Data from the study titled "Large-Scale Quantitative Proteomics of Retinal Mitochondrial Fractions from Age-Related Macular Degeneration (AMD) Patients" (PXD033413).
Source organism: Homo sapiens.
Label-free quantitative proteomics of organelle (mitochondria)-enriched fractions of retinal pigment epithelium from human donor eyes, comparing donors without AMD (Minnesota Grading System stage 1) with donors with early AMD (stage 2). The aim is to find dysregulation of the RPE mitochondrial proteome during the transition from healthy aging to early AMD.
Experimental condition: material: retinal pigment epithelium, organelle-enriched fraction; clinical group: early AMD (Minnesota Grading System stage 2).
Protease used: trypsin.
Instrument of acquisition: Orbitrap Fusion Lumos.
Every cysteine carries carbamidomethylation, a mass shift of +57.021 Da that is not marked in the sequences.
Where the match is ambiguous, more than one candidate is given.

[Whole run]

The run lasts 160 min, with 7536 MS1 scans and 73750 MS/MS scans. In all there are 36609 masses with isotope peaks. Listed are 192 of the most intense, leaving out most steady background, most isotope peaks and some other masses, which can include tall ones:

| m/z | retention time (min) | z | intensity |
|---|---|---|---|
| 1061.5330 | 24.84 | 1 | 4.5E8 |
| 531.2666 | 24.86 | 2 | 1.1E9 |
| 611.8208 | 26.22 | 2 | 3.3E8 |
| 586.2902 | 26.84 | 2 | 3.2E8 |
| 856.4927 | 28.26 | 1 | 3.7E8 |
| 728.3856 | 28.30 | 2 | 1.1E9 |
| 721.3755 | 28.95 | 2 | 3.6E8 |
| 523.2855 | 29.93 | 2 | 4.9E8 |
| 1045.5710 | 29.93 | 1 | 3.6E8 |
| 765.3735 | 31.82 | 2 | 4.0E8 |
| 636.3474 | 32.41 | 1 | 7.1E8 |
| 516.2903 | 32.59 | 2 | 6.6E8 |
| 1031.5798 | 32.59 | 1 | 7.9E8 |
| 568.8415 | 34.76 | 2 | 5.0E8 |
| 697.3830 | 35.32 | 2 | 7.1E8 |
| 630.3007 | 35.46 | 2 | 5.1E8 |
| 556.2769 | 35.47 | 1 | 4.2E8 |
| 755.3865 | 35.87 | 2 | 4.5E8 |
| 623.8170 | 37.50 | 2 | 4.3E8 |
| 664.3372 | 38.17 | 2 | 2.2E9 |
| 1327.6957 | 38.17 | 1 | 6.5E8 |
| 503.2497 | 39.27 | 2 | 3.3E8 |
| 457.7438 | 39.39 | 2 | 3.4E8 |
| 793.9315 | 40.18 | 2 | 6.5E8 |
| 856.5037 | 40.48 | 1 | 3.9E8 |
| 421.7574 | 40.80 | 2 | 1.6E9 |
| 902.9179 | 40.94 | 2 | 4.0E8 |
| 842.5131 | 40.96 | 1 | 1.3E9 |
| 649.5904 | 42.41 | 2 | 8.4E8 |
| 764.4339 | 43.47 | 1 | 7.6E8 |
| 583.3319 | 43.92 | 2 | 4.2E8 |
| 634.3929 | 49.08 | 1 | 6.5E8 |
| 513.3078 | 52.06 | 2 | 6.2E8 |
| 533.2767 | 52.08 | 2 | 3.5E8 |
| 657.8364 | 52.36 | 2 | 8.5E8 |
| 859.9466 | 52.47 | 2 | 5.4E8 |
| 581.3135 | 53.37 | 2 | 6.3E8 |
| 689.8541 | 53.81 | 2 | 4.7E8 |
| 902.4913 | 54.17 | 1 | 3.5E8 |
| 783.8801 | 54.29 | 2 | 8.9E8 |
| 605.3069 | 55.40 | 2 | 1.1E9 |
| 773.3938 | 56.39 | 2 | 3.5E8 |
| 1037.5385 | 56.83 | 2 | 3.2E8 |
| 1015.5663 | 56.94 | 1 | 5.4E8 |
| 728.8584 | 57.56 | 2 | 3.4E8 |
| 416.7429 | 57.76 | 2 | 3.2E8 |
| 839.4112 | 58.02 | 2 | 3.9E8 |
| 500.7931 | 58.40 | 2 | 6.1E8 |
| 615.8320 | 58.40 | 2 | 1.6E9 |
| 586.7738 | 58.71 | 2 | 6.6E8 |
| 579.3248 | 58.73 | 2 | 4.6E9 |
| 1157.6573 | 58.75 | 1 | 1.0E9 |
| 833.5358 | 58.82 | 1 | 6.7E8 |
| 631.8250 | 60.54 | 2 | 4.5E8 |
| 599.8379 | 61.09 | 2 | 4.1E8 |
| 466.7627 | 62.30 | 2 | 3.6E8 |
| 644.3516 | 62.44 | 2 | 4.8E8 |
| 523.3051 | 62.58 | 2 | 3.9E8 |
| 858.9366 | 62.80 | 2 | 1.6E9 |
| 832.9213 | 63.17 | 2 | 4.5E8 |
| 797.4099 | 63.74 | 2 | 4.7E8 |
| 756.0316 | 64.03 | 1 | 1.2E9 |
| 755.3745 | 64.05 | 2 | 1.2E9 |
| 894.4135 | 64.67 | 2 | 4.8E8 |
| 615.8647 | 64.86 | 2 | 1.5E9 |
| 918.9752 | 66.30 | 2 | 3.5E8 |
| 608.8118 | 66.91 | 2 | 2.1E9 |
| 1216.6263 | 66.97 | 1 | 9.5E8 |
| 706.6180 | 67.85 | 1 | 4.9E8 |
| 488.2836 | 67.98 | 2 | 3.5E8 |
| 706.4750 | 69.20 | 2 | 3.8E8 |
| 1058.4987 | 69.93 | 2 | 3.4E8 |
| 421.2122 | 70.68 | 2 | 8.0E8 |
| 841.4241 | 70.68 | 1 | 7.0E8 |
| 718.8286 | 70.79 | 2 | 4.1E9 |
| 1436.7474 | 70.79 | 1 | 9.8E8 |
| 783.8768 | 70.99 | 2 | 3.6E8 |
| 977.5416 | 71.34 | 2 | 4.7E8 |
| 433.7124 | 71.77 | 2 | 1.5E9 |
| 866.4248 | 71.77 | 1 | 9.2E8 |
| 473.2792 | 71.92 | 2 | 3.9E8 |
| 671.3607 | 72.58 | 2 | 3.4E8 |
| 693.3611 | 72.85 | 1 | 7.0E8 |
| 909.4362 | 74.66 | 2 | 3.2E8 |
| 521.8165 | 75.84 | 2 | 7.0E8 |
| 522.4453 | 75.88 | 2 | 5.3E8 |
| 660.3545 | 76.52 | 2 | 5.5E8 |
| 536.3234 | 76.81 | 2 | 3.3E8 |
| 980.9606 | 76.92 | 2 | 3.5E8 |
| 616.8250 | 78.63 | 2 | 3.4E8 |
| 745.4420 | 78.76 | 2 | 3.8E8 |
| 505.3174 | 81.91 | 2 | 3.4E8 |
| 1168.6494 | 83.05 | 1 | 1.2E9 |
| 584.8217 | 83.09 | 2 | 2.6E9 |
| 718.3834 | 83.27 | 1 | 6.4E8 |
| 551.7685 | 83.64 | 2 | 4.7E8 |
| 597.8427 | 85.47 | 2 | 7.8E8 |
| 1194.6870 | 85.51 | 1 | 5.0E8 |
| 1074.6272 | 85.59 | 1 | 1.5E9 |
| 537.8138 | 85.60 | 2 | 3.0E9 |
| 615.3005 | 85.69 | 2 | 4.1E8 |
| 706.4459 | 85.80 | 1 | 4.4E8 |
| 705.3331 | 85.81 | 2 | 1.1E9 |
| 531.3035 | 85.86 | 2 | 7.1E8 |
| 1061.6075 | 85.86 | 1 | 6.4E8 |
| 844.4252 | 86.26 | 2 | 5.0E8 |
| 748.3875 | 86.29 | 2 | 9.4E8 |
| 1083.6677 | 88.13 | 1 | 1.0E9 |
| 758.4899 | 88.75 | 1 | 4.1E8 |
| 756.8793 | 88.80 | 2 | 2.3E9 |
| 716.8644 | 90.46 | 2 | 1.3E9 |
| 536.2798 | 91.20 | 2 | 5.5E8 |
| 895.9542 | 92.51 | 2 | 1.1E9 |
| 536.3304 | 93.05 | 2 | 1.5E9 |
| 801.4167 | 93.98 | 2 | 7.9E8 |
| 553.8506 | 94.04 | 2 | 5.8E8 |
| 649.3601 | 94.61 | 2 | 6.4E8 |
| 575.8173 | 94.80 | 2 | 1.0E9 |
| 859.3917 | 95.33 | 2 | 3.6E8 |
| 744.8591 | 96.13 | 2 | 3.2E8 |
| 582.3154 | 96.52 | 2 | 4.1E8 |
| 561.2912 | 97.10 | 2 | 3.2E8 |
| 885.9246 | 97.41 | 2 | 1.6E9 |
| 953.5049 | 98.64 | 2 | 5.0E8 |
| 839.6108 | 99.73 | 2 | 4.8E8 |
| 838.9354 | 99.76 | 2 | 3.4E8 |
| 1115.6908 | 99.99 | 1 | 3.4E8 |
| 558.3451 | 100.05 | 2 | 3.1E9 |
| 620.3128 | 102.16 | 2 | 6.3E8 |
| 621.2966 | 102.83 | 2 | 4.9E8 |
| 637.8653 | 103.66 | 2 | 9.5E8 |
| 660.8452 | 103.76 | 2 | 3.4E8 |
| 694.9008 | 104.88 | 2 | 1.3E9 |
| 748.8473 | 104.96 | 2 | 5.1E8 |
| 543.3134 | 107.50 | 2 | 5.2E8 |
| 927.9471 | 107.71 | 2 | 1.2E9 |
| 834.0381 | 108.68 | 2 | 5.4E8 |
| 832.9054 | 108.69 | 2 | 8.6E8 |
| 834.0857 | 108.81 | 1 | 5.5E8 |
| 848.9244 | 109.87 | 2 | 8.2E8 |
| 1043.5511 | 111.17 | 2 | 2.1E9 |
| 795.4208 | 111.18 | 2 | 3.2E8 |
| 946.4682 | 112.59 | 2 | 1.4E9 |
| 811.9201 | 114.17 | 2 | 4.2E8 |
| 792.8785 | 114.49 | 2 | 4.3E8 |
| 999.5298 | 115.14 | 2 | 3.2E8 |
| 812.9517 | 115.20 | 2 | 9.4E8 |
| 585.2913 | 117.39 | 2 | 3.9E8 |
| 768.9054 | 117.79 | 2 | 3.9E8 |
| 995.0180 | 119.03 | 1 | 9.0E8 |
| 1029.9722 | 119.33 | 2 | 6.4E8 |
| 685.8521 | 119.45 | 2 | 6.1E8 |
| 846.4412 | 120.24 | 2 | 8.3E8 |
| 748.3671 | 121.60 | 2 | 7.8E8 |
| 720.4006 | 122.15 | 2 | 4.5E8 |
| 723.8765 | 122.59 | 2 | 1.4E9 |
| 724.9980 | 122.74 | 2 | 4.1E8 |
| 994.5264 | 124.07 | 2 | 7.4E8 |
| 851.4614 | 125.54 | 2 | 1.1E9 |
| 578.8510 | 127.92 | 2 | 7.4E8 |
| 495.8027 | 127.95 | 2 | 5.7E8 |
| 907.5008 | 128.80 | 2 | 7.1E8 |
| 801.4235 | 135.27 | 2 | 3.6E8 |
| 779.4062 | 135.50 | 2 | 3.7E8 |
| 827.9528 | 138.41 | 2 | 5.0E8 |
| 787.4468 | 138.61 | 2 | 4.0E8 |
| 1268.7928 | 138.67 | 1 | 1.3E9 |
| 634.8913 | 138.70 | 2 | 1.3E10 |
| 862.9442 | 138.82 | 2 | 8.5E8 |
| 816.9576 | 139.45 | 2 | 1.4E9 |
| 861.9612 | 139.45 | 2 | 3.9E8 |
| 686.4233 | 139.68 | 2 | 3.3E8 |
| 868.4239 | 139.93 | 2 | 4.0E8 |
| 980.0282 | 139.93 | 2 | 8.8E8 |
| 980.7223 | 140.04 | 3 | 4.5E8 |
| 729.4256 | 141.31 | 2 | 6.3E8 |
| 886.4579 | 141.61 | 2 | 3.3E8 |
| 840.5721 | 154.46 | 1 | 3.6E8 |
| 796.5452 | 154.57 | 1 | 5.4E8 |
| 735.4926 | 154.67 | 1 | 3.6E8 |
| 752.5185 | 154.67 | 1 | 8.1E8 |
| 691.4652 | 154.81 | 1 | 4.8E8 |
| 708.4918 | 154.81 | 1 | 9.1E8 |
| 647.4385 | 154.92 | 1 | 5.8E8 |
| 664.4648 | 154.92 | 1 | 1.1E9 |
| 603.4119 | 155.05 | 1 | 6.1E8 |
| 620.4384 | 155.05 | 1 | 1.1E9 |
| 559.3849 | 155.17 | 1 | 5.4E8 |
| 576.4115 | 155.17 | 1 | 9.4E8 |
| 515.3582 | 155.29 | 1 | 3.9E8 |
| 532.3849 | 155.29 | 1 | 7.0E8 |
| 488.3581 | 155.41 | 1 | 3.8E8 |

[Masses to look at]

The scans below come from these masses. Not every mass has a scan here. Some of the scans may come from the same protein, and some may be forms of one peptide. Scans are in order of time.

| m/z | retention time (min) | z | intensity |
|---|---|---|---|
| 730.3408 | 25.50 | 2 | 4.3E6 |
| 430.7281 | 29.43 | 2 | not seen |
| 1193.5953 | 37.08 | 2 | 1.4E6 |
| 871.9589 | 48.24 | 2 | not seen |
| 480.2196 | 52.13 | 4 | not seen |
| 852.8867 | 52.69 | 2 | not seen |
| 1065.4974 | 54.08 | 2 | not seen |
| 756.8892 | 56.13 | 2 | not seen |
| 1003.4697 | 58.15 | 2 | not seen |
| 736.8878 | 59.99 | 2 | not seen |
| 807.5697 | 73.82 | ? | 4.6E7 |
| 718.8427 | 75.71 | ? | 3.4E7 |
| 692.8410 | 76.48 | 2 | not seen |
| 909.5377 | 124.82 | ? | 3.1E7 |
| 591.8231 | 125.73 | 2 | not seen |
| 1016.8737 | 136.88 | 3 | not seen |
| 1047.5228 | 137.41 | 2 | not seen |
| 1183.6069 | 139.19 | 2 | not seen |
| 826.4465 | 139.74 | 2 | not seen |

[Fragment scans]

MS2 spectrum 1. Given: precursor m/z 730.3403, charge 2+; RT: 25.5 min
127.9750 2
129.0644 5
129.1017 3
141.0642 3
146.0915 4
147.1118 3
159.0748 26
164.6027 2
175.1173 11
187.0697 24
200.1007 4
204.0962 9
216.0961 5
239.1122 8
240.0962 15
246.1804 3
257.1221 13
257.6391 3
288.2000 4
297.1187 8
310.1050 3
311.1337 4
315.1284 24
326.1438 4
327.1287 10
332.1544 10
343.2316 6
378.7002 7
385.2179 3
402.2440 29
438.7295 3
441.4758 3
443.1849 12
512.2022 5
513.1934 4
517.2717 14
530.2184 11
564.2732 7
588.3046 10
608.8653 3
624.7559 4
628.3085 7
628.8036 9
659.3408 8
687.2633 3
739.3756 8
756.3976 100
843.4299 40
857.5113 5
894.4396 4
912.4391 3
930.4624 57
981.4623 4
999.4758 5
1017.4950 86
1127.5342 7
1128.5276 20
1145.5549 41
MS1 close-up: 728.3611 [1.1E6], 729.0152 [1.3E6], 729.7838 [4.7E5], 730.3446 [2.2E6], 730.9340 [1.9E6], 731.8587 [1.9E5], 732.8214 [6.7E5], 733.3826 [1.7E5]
Marked peaks: 175.1173 is y1+; 288.2000 is y2+; 402.2440 is y3+; 517.2717 is y4+; 588.3046 is y5+; 659.3408 is y6+; 756.3976 is y7+; 378.7002 is y7++; 843.4299 is y8+; 930.4624 is y9+; 1017.4950 is y10+; 1145.5549 is y11+; 187.0697 is b2+; 315.1284 is b3+; 443.1849 is b4+; 530.2184 is b5+; 385.2179 is y3-NH3+; 739.3756 is y7-NH3+; 912.4391 is y9-H2O+; 999.4758 is y10-H2O+; 1127.5342 is y11-H2O+; 1128.5276 is y11-NH3+; 564.2732 is y11-H2O++; 628.3085 is y12-H2O++; 628.8036 is y12-NH3++; 297.1187 is b3-H2O+; 512.2022 is b5-H2O+; 513.1934 is b5-NH3+; 687.2633 is b7-NH3+; 159.0748 is a2+; 200.1007 is int(AQ); 216.0961 is int(QS); 257.1221 is int(QQ)
Leading candidate: DAQQSSSPAADNLR [99%]
From: Ubiquitin conjugation factor E4 A (UBE4A, Q14139)

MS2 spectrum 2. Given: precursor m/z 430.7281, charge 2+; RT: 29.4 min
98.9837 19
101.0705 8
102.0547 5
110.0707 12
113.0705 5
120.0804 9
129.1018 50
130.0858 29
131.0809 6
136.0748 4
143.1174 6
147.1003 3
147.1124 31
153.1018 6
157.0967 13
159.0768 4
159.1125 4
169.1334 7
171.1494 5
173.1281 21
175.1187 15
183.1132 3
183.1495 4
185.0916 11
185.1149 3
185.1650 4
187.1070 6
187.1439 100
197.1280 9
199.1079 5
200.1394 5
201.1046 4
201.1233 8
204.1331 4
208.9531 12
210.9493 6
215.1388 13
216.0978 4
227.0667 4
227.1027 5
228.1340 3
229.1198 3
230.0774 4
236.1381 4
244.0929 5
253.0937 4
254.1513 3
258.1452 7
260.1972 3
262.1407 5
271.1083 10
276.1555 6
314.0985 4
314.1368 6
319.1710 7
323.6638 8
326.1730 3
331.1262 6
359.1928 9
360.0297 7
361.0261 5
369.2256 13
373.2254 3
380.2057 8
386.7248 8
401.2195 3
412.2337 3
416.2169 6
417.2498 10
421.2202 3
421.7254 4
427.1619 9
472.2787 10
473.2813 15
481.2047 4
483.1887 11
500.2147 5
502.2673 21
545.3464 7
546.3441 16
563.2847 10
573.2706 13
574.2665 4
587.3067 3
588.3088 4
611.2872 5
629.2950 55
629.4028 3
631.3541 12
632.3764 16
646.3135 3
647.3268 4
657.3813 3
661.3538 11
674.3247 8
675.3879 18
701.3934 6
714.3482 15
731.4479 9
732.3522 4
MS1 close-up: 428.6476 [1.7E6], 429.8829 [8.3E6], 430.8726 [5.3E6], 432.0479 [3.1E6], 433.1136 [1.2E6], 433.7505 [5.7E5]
Marked peaks: 147.1124 is y1+; 276.1555 is y2+; 646.3135 is y5+; 323.6638 is y5++; 380.2057 is y6++; 215.1388 is b2+; 714.3482 is b6+; 129.1018 is y1-H2O+; 130.0858 is y1-NH3+; 258.1452 is y2-H2O+; 629.2950 is y5-NH3+; 197.1280 is b2-H2O+; 187.1439 is a2+; 421.7254 is precursor-H2O++; 500.2147 is int(PSWE); 102.0547 is imm E
Leading candidate: TIPSWEK [70%]
From: Zinc finger protein 184 (ZNF184, Q99676), if the peptide is right

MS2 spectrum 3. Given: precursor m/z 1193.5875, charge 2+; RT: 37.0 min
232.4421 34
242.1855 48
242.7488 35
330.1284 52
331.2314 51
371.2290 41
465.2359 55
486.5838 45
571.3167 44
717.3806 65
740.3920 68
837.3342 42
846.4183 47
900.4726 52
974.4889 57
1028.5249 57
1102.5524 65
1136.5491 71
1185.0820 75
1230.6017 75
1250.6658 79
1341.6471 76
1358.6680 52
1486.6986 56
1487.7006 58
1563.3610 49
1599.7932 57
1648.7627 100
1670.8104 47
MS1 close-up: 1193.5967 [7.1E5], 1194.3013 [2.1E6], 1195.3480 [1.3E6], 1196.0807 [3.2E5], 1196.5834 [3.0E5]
Marked peaks: 331.2314 is y3+; 717.3806 is y6+; 846.4183 is y7+; 974.4889 is y8+; 1102.5524 is y9+; 1230.6017 is y10+; 1358.6680 is y11+; 1486.6986 is y12+; 1599.7932 is y13+; 242.1855 is b2+; 371.2290 is b3+; 571.3167 is b5+; 900.4726 is b8+; 1028.5249 is b9+; 1341.6471 is y11-NH3+; 1185.0820 is precursor-NH3++; 330.1284 is int(EAE); 1487.7006 is y12+ isotope
Leading candidate: LKEAEESLQQQQQEQEEALK [99%]
From: GRIP1-associated protein 1 (GRIPAP1, Q4V328)

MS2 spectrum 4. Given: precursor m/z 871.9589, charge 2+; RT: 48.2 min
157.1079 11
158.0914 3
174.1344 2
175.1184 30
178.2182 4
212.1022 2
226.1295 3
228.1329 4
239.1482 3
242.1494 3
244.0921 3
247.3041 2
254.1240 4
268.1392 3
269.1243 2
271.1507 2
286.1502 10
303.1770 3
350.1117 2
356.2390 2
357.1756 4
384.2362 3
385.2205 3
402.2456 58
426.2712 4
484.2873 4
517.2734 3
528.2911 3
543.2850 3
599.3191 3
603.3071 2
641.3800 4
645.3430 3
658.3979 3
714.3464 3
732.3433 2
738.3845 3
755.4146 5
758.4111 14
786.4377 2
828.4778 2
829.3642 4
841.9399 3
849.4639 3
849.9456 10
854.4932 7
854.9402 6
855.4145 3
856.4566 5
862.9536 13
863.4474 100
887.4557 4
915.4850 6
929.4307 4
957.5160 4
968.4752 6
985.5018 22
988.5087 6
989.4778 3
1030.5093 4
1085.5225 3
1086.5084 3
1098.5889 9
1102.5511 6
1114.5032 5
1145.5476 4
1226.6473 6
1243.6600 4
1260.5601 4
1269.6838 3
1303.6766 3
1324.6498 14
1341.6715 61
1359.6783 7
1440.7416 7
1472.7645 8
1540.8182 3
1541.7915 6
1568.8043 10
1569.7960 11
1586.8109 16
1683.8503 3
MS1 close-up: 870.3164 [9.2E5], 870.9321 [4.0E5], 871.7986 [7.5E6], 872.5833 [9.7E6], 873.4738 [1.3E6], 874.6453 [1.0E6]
Marked peaks: 175.1184 is y1+; 303.1770 is y2+; 402.2456 is y3+; 517.2734 is y4+; 758.4111 is y6+; 887.4557 is y7+; 988.5087 is y8+; 1102.5511 is y9+; 1359.6783 is y12+; 1472.7645 is y13+; 1586.8109 is y14+; 271.1507 is b2+; 384.2362 is b3+; 528.2911 is b5+; 641.3800 is b6+; 755.4146 is b7+; 856.4566 is b8+; 985.5018 is b9+; 1098.5889 is b10+; 1226.6473 is b11+; 1341.6715 is b12+; 1440.7416 is b13+; 1568.8043 is b14+; 157.1079 is y1-H2O+; 158.0914 is y1-NH3+; 286.1502 is y2-NH3+; 385.2205 is y3-NH3+; 1085.5225 is y9-NH3+; 599.3191 is y10-H2O++; 1569.7960 is y14-NH3+; 254.1240 is b2-NH3+; 738.3845 is b7-NH3+; 968.4752 is b9-NH3+; 1324.6498 is b12-NH3+; 356.2390 is a3+; 957.5160 is a9+; 862.9536 is precursor-H2O++; 863.4474 is precursor-NH3++; 228.1329 is int(NL); 242.1494 is int(LQ); 244.0921 is int(QD); 357.1756 is int(LQD)
Leading candidate: RNLGSINTELQDVQR [99%]
From: Vesicle-trafficking protein SEC22b (SEC22B, O75396)

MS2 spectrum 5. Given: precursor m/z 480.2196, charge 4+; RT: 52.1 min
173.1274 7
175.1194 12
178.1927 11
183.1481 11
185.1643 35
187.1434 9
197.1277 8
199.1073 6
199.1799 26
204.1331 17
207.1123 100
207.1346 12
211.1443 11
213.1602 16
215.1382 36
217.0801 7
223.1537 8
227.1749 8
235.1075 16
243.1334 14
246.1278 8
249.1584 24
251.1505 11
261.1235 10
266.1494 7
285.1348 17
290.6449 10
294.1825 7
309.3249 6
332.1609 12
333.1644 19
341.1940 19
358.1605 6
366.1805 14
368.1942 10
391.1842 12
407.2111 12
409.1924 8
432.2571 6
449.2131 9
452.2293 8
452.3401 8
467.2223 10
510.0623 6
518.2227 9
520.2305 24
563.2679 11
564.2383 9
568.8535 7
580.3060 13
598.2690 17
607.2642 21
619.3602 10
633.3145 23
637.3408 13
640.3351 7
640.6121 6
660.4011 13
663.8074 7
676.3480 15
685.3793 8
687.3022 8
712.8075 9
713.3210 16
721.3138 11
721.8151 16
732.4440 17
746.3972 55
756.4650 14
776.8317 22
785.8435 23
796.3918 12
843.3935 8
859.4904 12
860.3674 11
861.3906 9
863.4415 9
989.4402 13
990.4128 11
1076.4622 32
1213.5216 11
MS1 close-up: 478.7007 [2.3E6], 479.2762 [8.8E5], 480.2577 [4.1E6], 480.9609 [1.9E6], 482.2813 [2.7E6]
Marked peaks: 204.1331 is y2+; 341.1940 is y3+; 713.3210 is y6+; 989.4402 is y8+; 1076.4622 is y9+; 1213.5216 is y10+; 607.2642 is y10++; 663.8074 is y11++; 721.3138 is y12++; 785.8435 is y13++; 235.1075 is b2+; 452.2293 is y4-NH3+; 290.6449 is y5-H2O++; 712.8075 is y12-NH3++; 776.8317 is y13-H2O++; 207.1123 is a2+; 358.1605 is int(LED); 467.2223 is int(LHSE); 721.8151 is y12++ isotope
Leading candidate: AYLEDLHSEFDEQHGK [99%]
From: Vesicle-trafficking protein SEC22b (SEC22B, O75396)

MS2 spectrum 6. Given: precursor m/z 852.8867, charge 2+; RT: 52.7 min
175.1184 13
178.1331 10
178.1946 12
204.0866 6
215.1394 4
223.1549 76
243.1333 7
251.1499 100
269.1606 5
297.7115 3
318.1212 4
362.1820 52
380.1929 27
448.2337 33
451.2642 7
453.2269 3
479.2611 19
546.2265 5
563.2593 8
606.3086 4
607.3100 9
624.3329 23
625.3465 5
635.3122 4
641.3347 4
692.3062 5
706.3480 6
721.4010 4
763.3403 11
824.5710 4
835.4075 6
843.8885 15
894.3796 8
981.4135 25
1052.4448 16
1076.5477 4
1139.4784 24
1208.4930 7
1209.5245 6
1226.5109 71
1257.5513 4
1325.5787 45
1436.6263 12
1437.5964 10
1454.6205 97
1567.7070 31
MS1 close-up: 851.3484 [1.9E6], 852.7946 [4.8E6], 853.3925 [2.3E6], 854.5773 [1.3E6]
Marked peaks: 175.1184 is y1+; 448.2337 is y3+; 563.2593 is y4+; 692.3062 is y5+; 763.3403 is y6+; 894.3796 is y7+; 981.4135 is y8+; 1052.4448 is y9+; 1139.4784 is y10+; 1226.5109 is y11+; 1325.5787 is y12+; 1454.6205 is y13+; 1567.7070 is y14+; 251.1499 is b2+; 380.1929 is b3+; 479.2611 is b4+; 1257.5513 is b12+; 318.1212 is y2-NH3+; 1208.4930 is y11-H2O+; 1436.6263 is y13-H2O+; 1437.5964 is y13-NH3+; 362.1820 is b3-H2O+; 635.3122 is b6-H2O+; 706.3480 is b7-H2O+; 223.1549 is a2+; 451.2642 is a4+; 843.8885 is precursor-H2O++; 215.1394 is int(LE-CO); 243.1333 is int(LE)
Leading candidate: HLEVSSASMAEDLCR [99%]
From: GRIP1-associated protein 1 (GRIPAP1, Q4V328)

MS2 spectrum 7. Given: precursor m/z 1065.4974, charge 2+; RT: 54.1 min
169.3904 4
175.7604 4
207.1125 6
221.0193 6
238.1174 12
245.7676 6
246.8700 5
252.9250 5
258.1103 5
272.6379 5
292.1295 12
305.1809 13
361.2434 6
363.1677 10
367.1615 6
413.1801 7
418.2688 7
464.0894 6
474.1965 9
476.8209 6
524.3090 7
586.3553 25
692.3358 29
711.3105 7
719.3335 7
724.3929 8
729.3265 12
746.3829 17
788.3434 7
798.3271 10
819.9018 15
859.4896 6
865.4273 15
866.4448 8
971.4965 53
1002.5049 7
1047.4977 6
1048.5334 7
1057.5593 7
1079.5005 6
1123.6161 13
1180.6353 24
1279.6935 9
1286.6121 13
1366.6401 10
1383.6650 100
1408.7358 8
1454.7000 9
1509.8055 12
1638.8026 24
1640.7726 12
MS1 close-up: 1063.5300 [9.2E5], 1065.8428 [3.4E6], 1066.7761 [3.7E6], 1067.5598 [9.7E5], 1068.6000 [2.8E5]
Marked peaks: 305.1809 is y3+; 418.2688 is y4+; 586.3553 is y6+; 746.3829 is y7+; 971.4965 is y10+; 1286.6121 is y15+; 1383.6650 is y16+; 692.3358 is y16++; 1454.7000 is y17+; 1638.8026 is y19+; 819.9018 is y19++; 292.1295 is b3+; 363.1677 is b4+; 1366.6401 is y16-NH3+; 719.3335 is y17-NH3++; 474.1965 is b5-H2O+; 729.3265 is b8-H2O+; 207.1125 is a2+; 258.1103 is int(GAE); 413.1801 is int(PGGGGS)
Leading candidate: SFGAEPSAPGGGGSPGACPALGTK [90%]
From: Reticulon-3 (RTN3, O95197)

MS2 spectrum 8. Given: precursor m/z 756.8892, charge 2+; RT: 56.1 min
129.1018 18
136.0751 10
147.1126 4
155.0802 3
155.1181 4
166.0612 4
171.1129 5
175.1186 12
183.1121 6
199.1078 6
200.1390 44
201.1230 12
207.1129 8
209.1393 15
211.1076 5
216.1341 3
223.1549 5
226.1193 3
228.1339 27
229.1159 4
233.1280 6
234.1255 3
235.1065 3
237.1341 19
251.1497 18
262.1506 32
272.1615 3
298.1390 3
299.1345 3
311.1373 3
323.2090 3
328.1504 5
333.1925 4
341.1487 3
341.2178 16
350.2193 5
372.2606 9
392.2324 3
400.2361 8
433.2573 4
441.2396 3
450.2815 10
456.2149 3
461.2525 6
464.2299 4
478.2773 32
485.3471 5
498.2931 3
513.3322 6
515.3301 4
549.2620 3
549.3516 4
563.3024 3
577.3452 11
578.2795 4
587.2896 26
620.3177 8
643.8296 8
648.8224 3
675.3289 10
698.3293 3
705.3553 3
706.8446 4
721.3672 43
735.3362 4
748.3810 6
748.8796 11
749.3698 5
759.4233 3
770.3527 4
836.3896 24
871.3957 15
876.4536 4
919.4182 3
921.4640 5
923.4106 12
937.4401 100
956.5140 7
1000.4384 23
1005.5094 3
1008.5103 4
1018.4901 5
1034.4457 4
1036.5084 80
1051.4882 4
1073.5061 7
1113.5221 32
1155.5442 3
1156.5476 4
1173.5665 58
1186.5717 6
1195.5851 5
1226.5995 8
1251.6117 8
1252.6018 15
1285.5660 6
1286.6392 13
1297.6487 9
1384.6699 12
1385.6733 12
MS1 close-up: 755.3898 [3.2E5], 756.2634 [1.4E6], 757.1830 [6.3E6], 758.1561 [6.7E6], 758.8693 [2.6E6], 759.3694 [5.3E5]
Marked peaks: 175.1186 is y1+; 262.1506 is y2+; 770.3527 is y6+; 871.3957 is y7+; 1000.4384 is y8+; 1113.5221 is y9+; 1226.5995 is y10+; 1297.6487 is y11+; 1384.6699 is y12+; 216.1341 is b2+; 513.3322 is b5+; 1251.6117 is b11+; 199.1078 is b2-NH3+; 485.3471 is a5+; 748.3810 is precursor-NH3++; 136.0751 is imm Y; 1385.6733 is y12+ isotope
Leading candidate: KSAIIETYVMDSR [99%]
From: GRIP1-associated protein 1 (GRIPAP1, Q4V328)

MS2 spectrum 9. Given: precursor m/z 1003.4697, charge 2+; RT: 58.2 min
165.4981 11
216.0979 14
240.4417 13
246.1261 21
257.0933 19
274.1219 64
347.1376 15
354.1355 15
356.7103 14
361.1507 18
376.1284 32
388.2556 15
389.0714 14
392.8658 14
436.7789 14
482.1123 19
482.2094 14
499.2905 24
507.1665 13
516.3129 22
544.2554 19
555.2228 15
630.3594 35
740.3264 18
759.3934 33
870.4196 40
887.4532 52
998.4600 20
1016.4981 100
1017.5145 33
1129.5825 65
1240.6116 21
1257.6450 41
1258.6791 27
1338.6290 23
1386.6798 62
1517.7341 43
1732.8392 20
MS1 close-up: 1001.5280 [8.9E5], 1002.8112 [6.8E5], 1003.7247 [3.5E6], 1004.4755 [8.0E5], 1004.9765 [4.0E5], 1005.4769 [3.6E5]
Marked peaks: 388.2556 is y3+; 516.3129 is y4+; 630.3594 is y5+; 759.3934 is y6+; 887.4532 is y7+; 1016.4981 is y8+; 1129.5825 is y9+; 1257.6450 is y10+; 1386.6798 is y11+; 1517.7341 is y12+; 1732.8392 is y14+; 274.1219 is b2+; 361.1507 is b3+; 499.2905 is y4-NH3+; 870.4196 is y7-NH3+; 1240.6116 is y10-NH3+; 246.1261 is a2+; 216.0979 is int(SQ); 347.1376 is int(SQM); 376.1284 is int(CSQ); 507.1665 is int(CSQM)
Leading candidate: LCSQMEQLEQENQQLK [99%]
From: GRIP1-associated protein 1 (GRIPAP1, Q4V328)

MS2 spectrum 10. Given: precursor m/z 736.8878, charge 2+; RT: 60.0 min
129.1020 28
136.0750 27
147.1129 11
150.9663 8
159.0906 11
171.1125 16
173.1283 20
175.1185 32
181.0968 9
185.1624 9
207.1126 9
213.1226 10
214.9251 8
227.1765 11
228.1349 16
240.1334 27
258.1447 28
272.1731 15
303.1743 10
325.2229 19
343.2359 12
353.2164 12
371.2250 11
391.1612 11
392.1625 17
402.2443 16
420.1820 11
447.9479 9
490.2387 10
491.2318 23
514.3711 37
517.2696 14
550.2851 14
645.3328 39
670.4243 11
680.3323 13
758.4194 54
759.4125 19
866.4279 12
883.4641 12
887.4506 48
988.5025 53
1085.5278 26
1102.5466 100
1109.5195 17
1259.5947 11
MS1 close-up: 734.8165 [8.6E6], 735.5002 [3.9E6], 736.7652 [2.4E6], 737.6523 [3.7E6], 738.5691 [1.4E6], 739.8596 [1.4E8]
Relative to scan 4, the neutral mass is about 270.14 Da lighter. Recurring here: that scan's y1+, y2+, y3+, y4+, y6+, y7+, y8+ and y9+. Moved by the same mass: that scan's b5+ to 258.1447 (b3+ here).
Marked peaks: 175.1185 is y1+; 303.1743 is y2+; 402.2443 is y3+; 517.2696 is y4+; 645.3328 is y5+; 758.4194 is y6+; 887.4506 is y7+; 988.5025 is y8+; 1102.5466 is y9+; 171.1125 is b2+; 258.1447 is b3+; 371.2250 is b4+; 1085.5278 is y9-NH3+; 240.1334 is b3-H2O+; 353.2164 is b4-H2O+; 343.2359 is a4+; 228.1349 is int(IN)
Leading candidate: LGSINTELQDVQR [99%]
From: Vesicle-trafficking protein SEC22b (SEC22B, O75396)

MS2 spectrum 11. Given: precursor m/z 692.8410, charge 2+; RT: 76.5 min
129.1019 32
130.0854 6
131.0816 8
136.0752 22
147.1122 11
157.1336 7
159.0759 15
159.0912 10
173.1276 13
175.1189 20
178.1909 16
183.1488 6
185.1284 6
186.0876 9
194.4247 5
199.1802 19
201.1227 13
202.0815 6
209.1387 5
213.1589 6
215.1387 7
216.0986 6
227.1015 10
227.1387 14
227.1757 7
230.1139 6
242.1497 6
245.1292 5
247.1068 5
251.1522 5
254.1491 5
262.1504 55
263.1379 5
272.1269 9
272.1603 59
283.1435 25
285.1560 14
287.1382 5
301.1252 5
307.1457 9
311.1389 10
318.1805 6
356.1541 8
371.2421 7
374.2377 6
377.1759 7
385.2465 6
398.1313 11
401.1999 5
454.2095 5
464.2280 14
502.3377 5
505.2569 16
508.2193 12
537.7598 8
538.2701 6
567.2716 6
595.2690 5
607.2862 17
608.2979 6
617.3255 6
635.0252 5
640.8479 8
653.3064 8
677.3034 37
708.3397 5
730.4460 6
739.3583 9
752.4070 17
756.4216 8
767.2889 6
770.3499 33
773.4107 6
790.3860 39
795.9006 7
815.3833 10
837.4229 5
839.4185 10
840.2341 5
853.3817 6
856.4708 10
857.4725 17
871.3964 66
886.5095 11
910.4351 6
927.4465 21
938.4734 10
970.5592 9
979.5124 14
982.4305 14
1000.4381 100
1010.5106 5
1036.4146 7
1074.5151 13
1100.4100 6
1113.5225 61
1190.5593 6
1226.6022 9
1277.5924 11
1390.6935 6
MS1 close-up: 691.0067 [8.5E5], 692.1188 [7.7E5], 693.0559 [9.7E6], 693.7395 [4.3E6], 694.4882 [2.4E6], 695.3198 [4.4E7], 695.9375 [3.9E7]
Compared with scan 8, the neutral mass is about 128.10 Da lighter. Shared peaks include that scan's y1+, y2+, y6+, y7+, y8+, y9+ and y10+.
Marked peaks: 175.1189 is y1+; 262.1504 is y2+; 377.1759 is y3+; 508.2193 is y4+; 607.2862 is y5+; 770.3499 is y6+; 871.3964 is y7+; 1000.4381 is y8+; 1113.5225 is y9+; 1226.6022 is y10+; 159.0759 is b2+; 272.1603 is b3+; 385.2465 is b4+; 853.3817 is y7-H2O+; 982.4305 is y8-H2O+; 254.1491 is b3-H2O+; 131.0816 is a2+; 157.1336 is int(AI-CO); 185.1284 is int(AI); 199.1802 is int(II-CO); 227.1757 is int(II); 263.1379 is int(YV); 136.0752 is imm Y
Leading candidate: SAIIETYVMDSR [99%]
From: GRIP1-associated protein 1 (GRIPAP1, Q4V328)

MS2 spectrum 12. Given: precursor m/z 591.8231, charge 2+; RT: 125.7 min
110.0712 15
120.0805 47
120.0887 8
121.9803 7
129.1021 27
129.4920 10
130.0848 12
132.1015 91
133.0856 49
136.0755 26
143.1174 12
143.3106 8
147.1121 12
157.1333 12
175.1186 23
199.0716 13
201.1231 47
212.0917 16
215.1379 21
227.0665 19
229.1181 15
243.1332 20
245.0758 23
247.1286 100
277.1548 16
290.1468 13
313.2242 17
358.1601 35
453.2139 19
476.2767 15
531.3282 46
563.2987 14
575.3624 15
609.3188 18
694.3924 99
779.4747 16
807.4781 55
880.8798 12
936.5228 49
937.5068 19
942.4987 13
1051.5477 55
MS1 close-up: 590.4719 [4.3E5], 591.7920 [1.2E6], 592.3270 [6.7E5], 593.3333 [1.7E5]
Marked peaks: 132.1015 is y1+; 247.1286 is y2+; 313.2242 is b3+; 531.3282 is b5+; 694.3924 is b6+; 807.4781 is b7+; 936.5228 is b8+; 1051.5477 is b9+; 229.1181 is y2-H2O+; 358.1601 is y3-H2O+; 215.1379 is int(LE-CO); 227.0665 is int(ED-H2O); 243.1332 is int(LE); 245.0758 is int(ED); 277.1548 is int(YL); 453.2139 is int(AFAY); 120.0805 is imm F; 136.0755 is imm Y
Leading candidate: KLAFAYLEDL [99%]
From: Vesicle-trafficking protein SEC22b (SEC22B, O75396)

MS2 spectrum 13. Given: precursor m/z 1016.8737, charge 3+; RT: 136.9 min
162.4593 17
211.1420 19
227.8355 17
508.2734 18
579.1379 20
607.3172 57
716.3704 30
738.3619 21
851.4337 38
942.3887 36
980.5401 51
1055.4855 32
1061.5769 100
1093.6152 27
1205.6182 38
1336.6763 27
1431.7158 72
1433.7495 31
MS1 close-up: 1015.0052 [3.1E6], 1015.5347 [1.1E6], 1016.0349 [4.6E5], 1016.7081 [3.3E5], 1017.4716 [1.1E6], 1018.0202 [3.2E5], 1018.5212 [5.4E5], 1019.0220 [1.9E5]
Marked peaks: 607.3172 is y5+; 738.3619 is y6+; 851.4337 is y7+; 1061.5769 is y9+; 1205.6182 is y11+; 1431.7158 is y13+; 716.3704 is y13++; 508.2734 is b5-H2O+; 211.1420 is int(PI)
Leading candidate: LSEPVLFLKPSTAYAPEGSPILMPAYTR [60%]
From: Oxaloacetate tautomerase FAHD1, mitochondrial (FAHD1, Q6P587), if the peptide is right

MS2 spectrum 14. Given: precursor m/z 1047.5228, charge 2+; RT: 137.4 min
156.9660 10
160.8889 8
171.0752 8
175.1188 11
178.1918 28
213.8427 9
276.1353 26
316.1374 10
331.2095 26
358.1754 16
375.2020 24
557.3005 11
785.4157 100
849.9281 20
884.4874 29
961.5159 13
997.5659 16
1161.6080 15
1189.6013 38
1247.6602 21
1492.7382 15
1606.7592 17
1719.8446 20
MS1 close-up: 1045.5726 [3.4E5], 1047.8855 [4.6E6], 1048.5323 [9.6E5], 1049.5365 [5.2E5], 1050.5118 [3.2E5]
Marked peaks: 175.1188 is y1+; 331.2095 is y3+; 785.4157 is y7+; 884.4874 is y8+; 997.5659 is y9+; 1247.6602 is y11+; 1606.7592 is y14+; 1719.8446 is y15+; 276.1353 is b2+; 375.2020 is b3+; 358.1754 is b3-NH3+
Leading candidate: QFVLDEDSYLVPELDGVR [99%]
From: Vacuolar protein sorting-associated protein 16 homolog (VPS16, Q9H269)

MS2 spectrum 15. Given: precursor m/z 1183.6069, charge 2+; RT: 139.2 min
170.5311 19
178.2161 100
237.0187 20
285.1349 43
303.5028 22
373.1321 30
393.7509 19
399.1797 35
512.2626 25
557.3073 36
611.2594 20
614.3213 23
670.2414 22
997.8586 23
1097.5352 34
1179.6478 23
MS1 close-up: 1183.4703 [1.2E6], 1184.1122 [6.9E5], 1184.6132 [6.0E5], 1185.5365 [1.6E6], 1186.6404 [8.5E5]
Marked peaks: 1179.6478 is y11+; 285.1349 is b2+; 399.1797 is b3+; 512.2626 is b4+
Leading candidate: FHNIMSNETIGTLAFLTSEIK [60%]
From: Ubiquitin conjugation factor E4 A (UBE4A, Q14139), if the peptide is right

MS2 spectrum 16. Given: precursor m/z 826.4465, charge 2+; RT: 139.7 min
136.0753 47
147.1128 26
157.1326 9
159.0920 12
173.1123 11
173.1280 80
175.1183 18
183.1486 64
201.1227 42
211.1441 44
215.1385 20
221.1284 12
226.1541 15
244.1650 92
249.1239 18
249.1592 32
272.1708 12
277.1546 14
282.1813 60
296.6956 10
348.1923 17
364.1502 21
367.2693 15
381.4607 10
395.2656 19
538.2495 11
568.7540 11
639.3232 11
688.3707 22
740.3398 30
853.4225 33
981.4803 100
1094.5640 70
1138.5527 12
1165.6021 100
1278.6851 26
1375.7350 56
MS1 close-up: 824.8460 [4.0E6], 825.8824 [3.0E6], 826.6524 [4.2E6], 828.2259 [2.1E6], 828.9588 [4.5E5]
Marked peaks: 175.1183 is y1+; 740.3398 is y5+; 853.4225 is y6+; 981.4803 is y7+; 1094.5640 is y8+; 1165.6021 is y9+; 1278.6851 is y10+; 1375.7350 is y11+; 688.3707 is y11++; 277.1546 is b2+; 249.1592 is a2+; 183.1486 is int(PL-CO); 211.1441 is int(PL); 282.1813 is int(PLA); 395.2656 is int(PLAI); 136.0753 is imm Y
Leading candidate: LYPLAIQICEYLR [99%]
From: Vacuolar protein sorting-associated protein 16 homolog (VPS16, Q9H269)

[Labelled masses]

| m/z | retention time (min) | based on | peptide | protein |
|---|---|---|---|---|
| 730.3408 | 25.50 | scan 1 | DAQQSSSPAADNLR | UBE4A |
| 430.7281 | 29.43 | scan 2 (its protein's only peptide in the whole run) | TIPSWEK (uncertain) | ZNF184, if the peptide is right (rests on one peptide) |
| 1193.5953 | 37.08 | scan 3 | LKEAEESLQQQQQEQEEALK | GRIPAP1 |
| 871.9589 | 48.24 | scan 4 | RNLGSINTELQDVQR | SEC22B |
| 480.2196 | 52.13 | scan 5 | AYLEDLHSEFDEQHGK | SEC22B |
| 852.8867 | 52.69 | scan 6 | HLEVSSASMAEDLCR | GRIPAP1 |
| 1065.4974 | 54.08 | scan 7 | SFGAEPSAPGGGGSPGACPALGTK | RTN3 |
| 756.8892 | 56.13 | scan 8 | KSAIIETYVMDSR | GRIPAP1 |
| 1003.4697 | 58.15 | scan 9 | LCSQMEQLEQENQQLK | GRIPAP1 |
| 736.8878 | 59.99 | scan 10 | LGSINTELQDVQR | SEC22B |
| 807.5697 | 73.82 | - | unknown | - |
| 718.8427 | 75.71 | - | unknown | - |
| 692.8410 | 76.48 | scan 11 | SAIIETYVMDSR | GRIPAP1 |
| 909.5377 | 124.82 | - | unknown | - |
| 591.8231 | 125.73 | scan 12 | KLAFAYLEDL | SEC22B |
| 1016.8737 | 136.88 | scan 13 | LSEPVLFLKPSTAYAPEGSPILMPAYTR (uncertain) | FAHD1, if the peptide is right |
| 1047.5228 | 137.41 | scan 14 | QFVLDEDSYLVPELDGVR | VPS16 |
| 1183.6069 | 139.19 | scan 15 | FHNIMSNETIGTLAFLTSEIK (uncertain) | UBE4A, if the peptide is right |
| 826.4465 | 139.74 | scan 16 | LYPLAIQICEYLR | VPS16 |

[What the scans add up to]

- Scans 3, 6, 8, 9 and 11: 5 peptides of GRIP1-associated protein 1 (GRIPAP1, Q4V328). These scans cover residues 103-118, 529-548 and 731-758 of its 841 residues.
- Scans 4, 5, 10 and 12: 4 peptides of Vesicle-trafficking protein SEC22b (SEC22B, O75396). These scans cover residues 82-101 and 133-147 of its 215 residues.
- Scans 14 and 16: 2 peptides of Vacuolar protein sorting-associated protein 16 homolog (VPS16, Q9H269). These scans cover residues 300-317 and 462-474 of its 839 residues.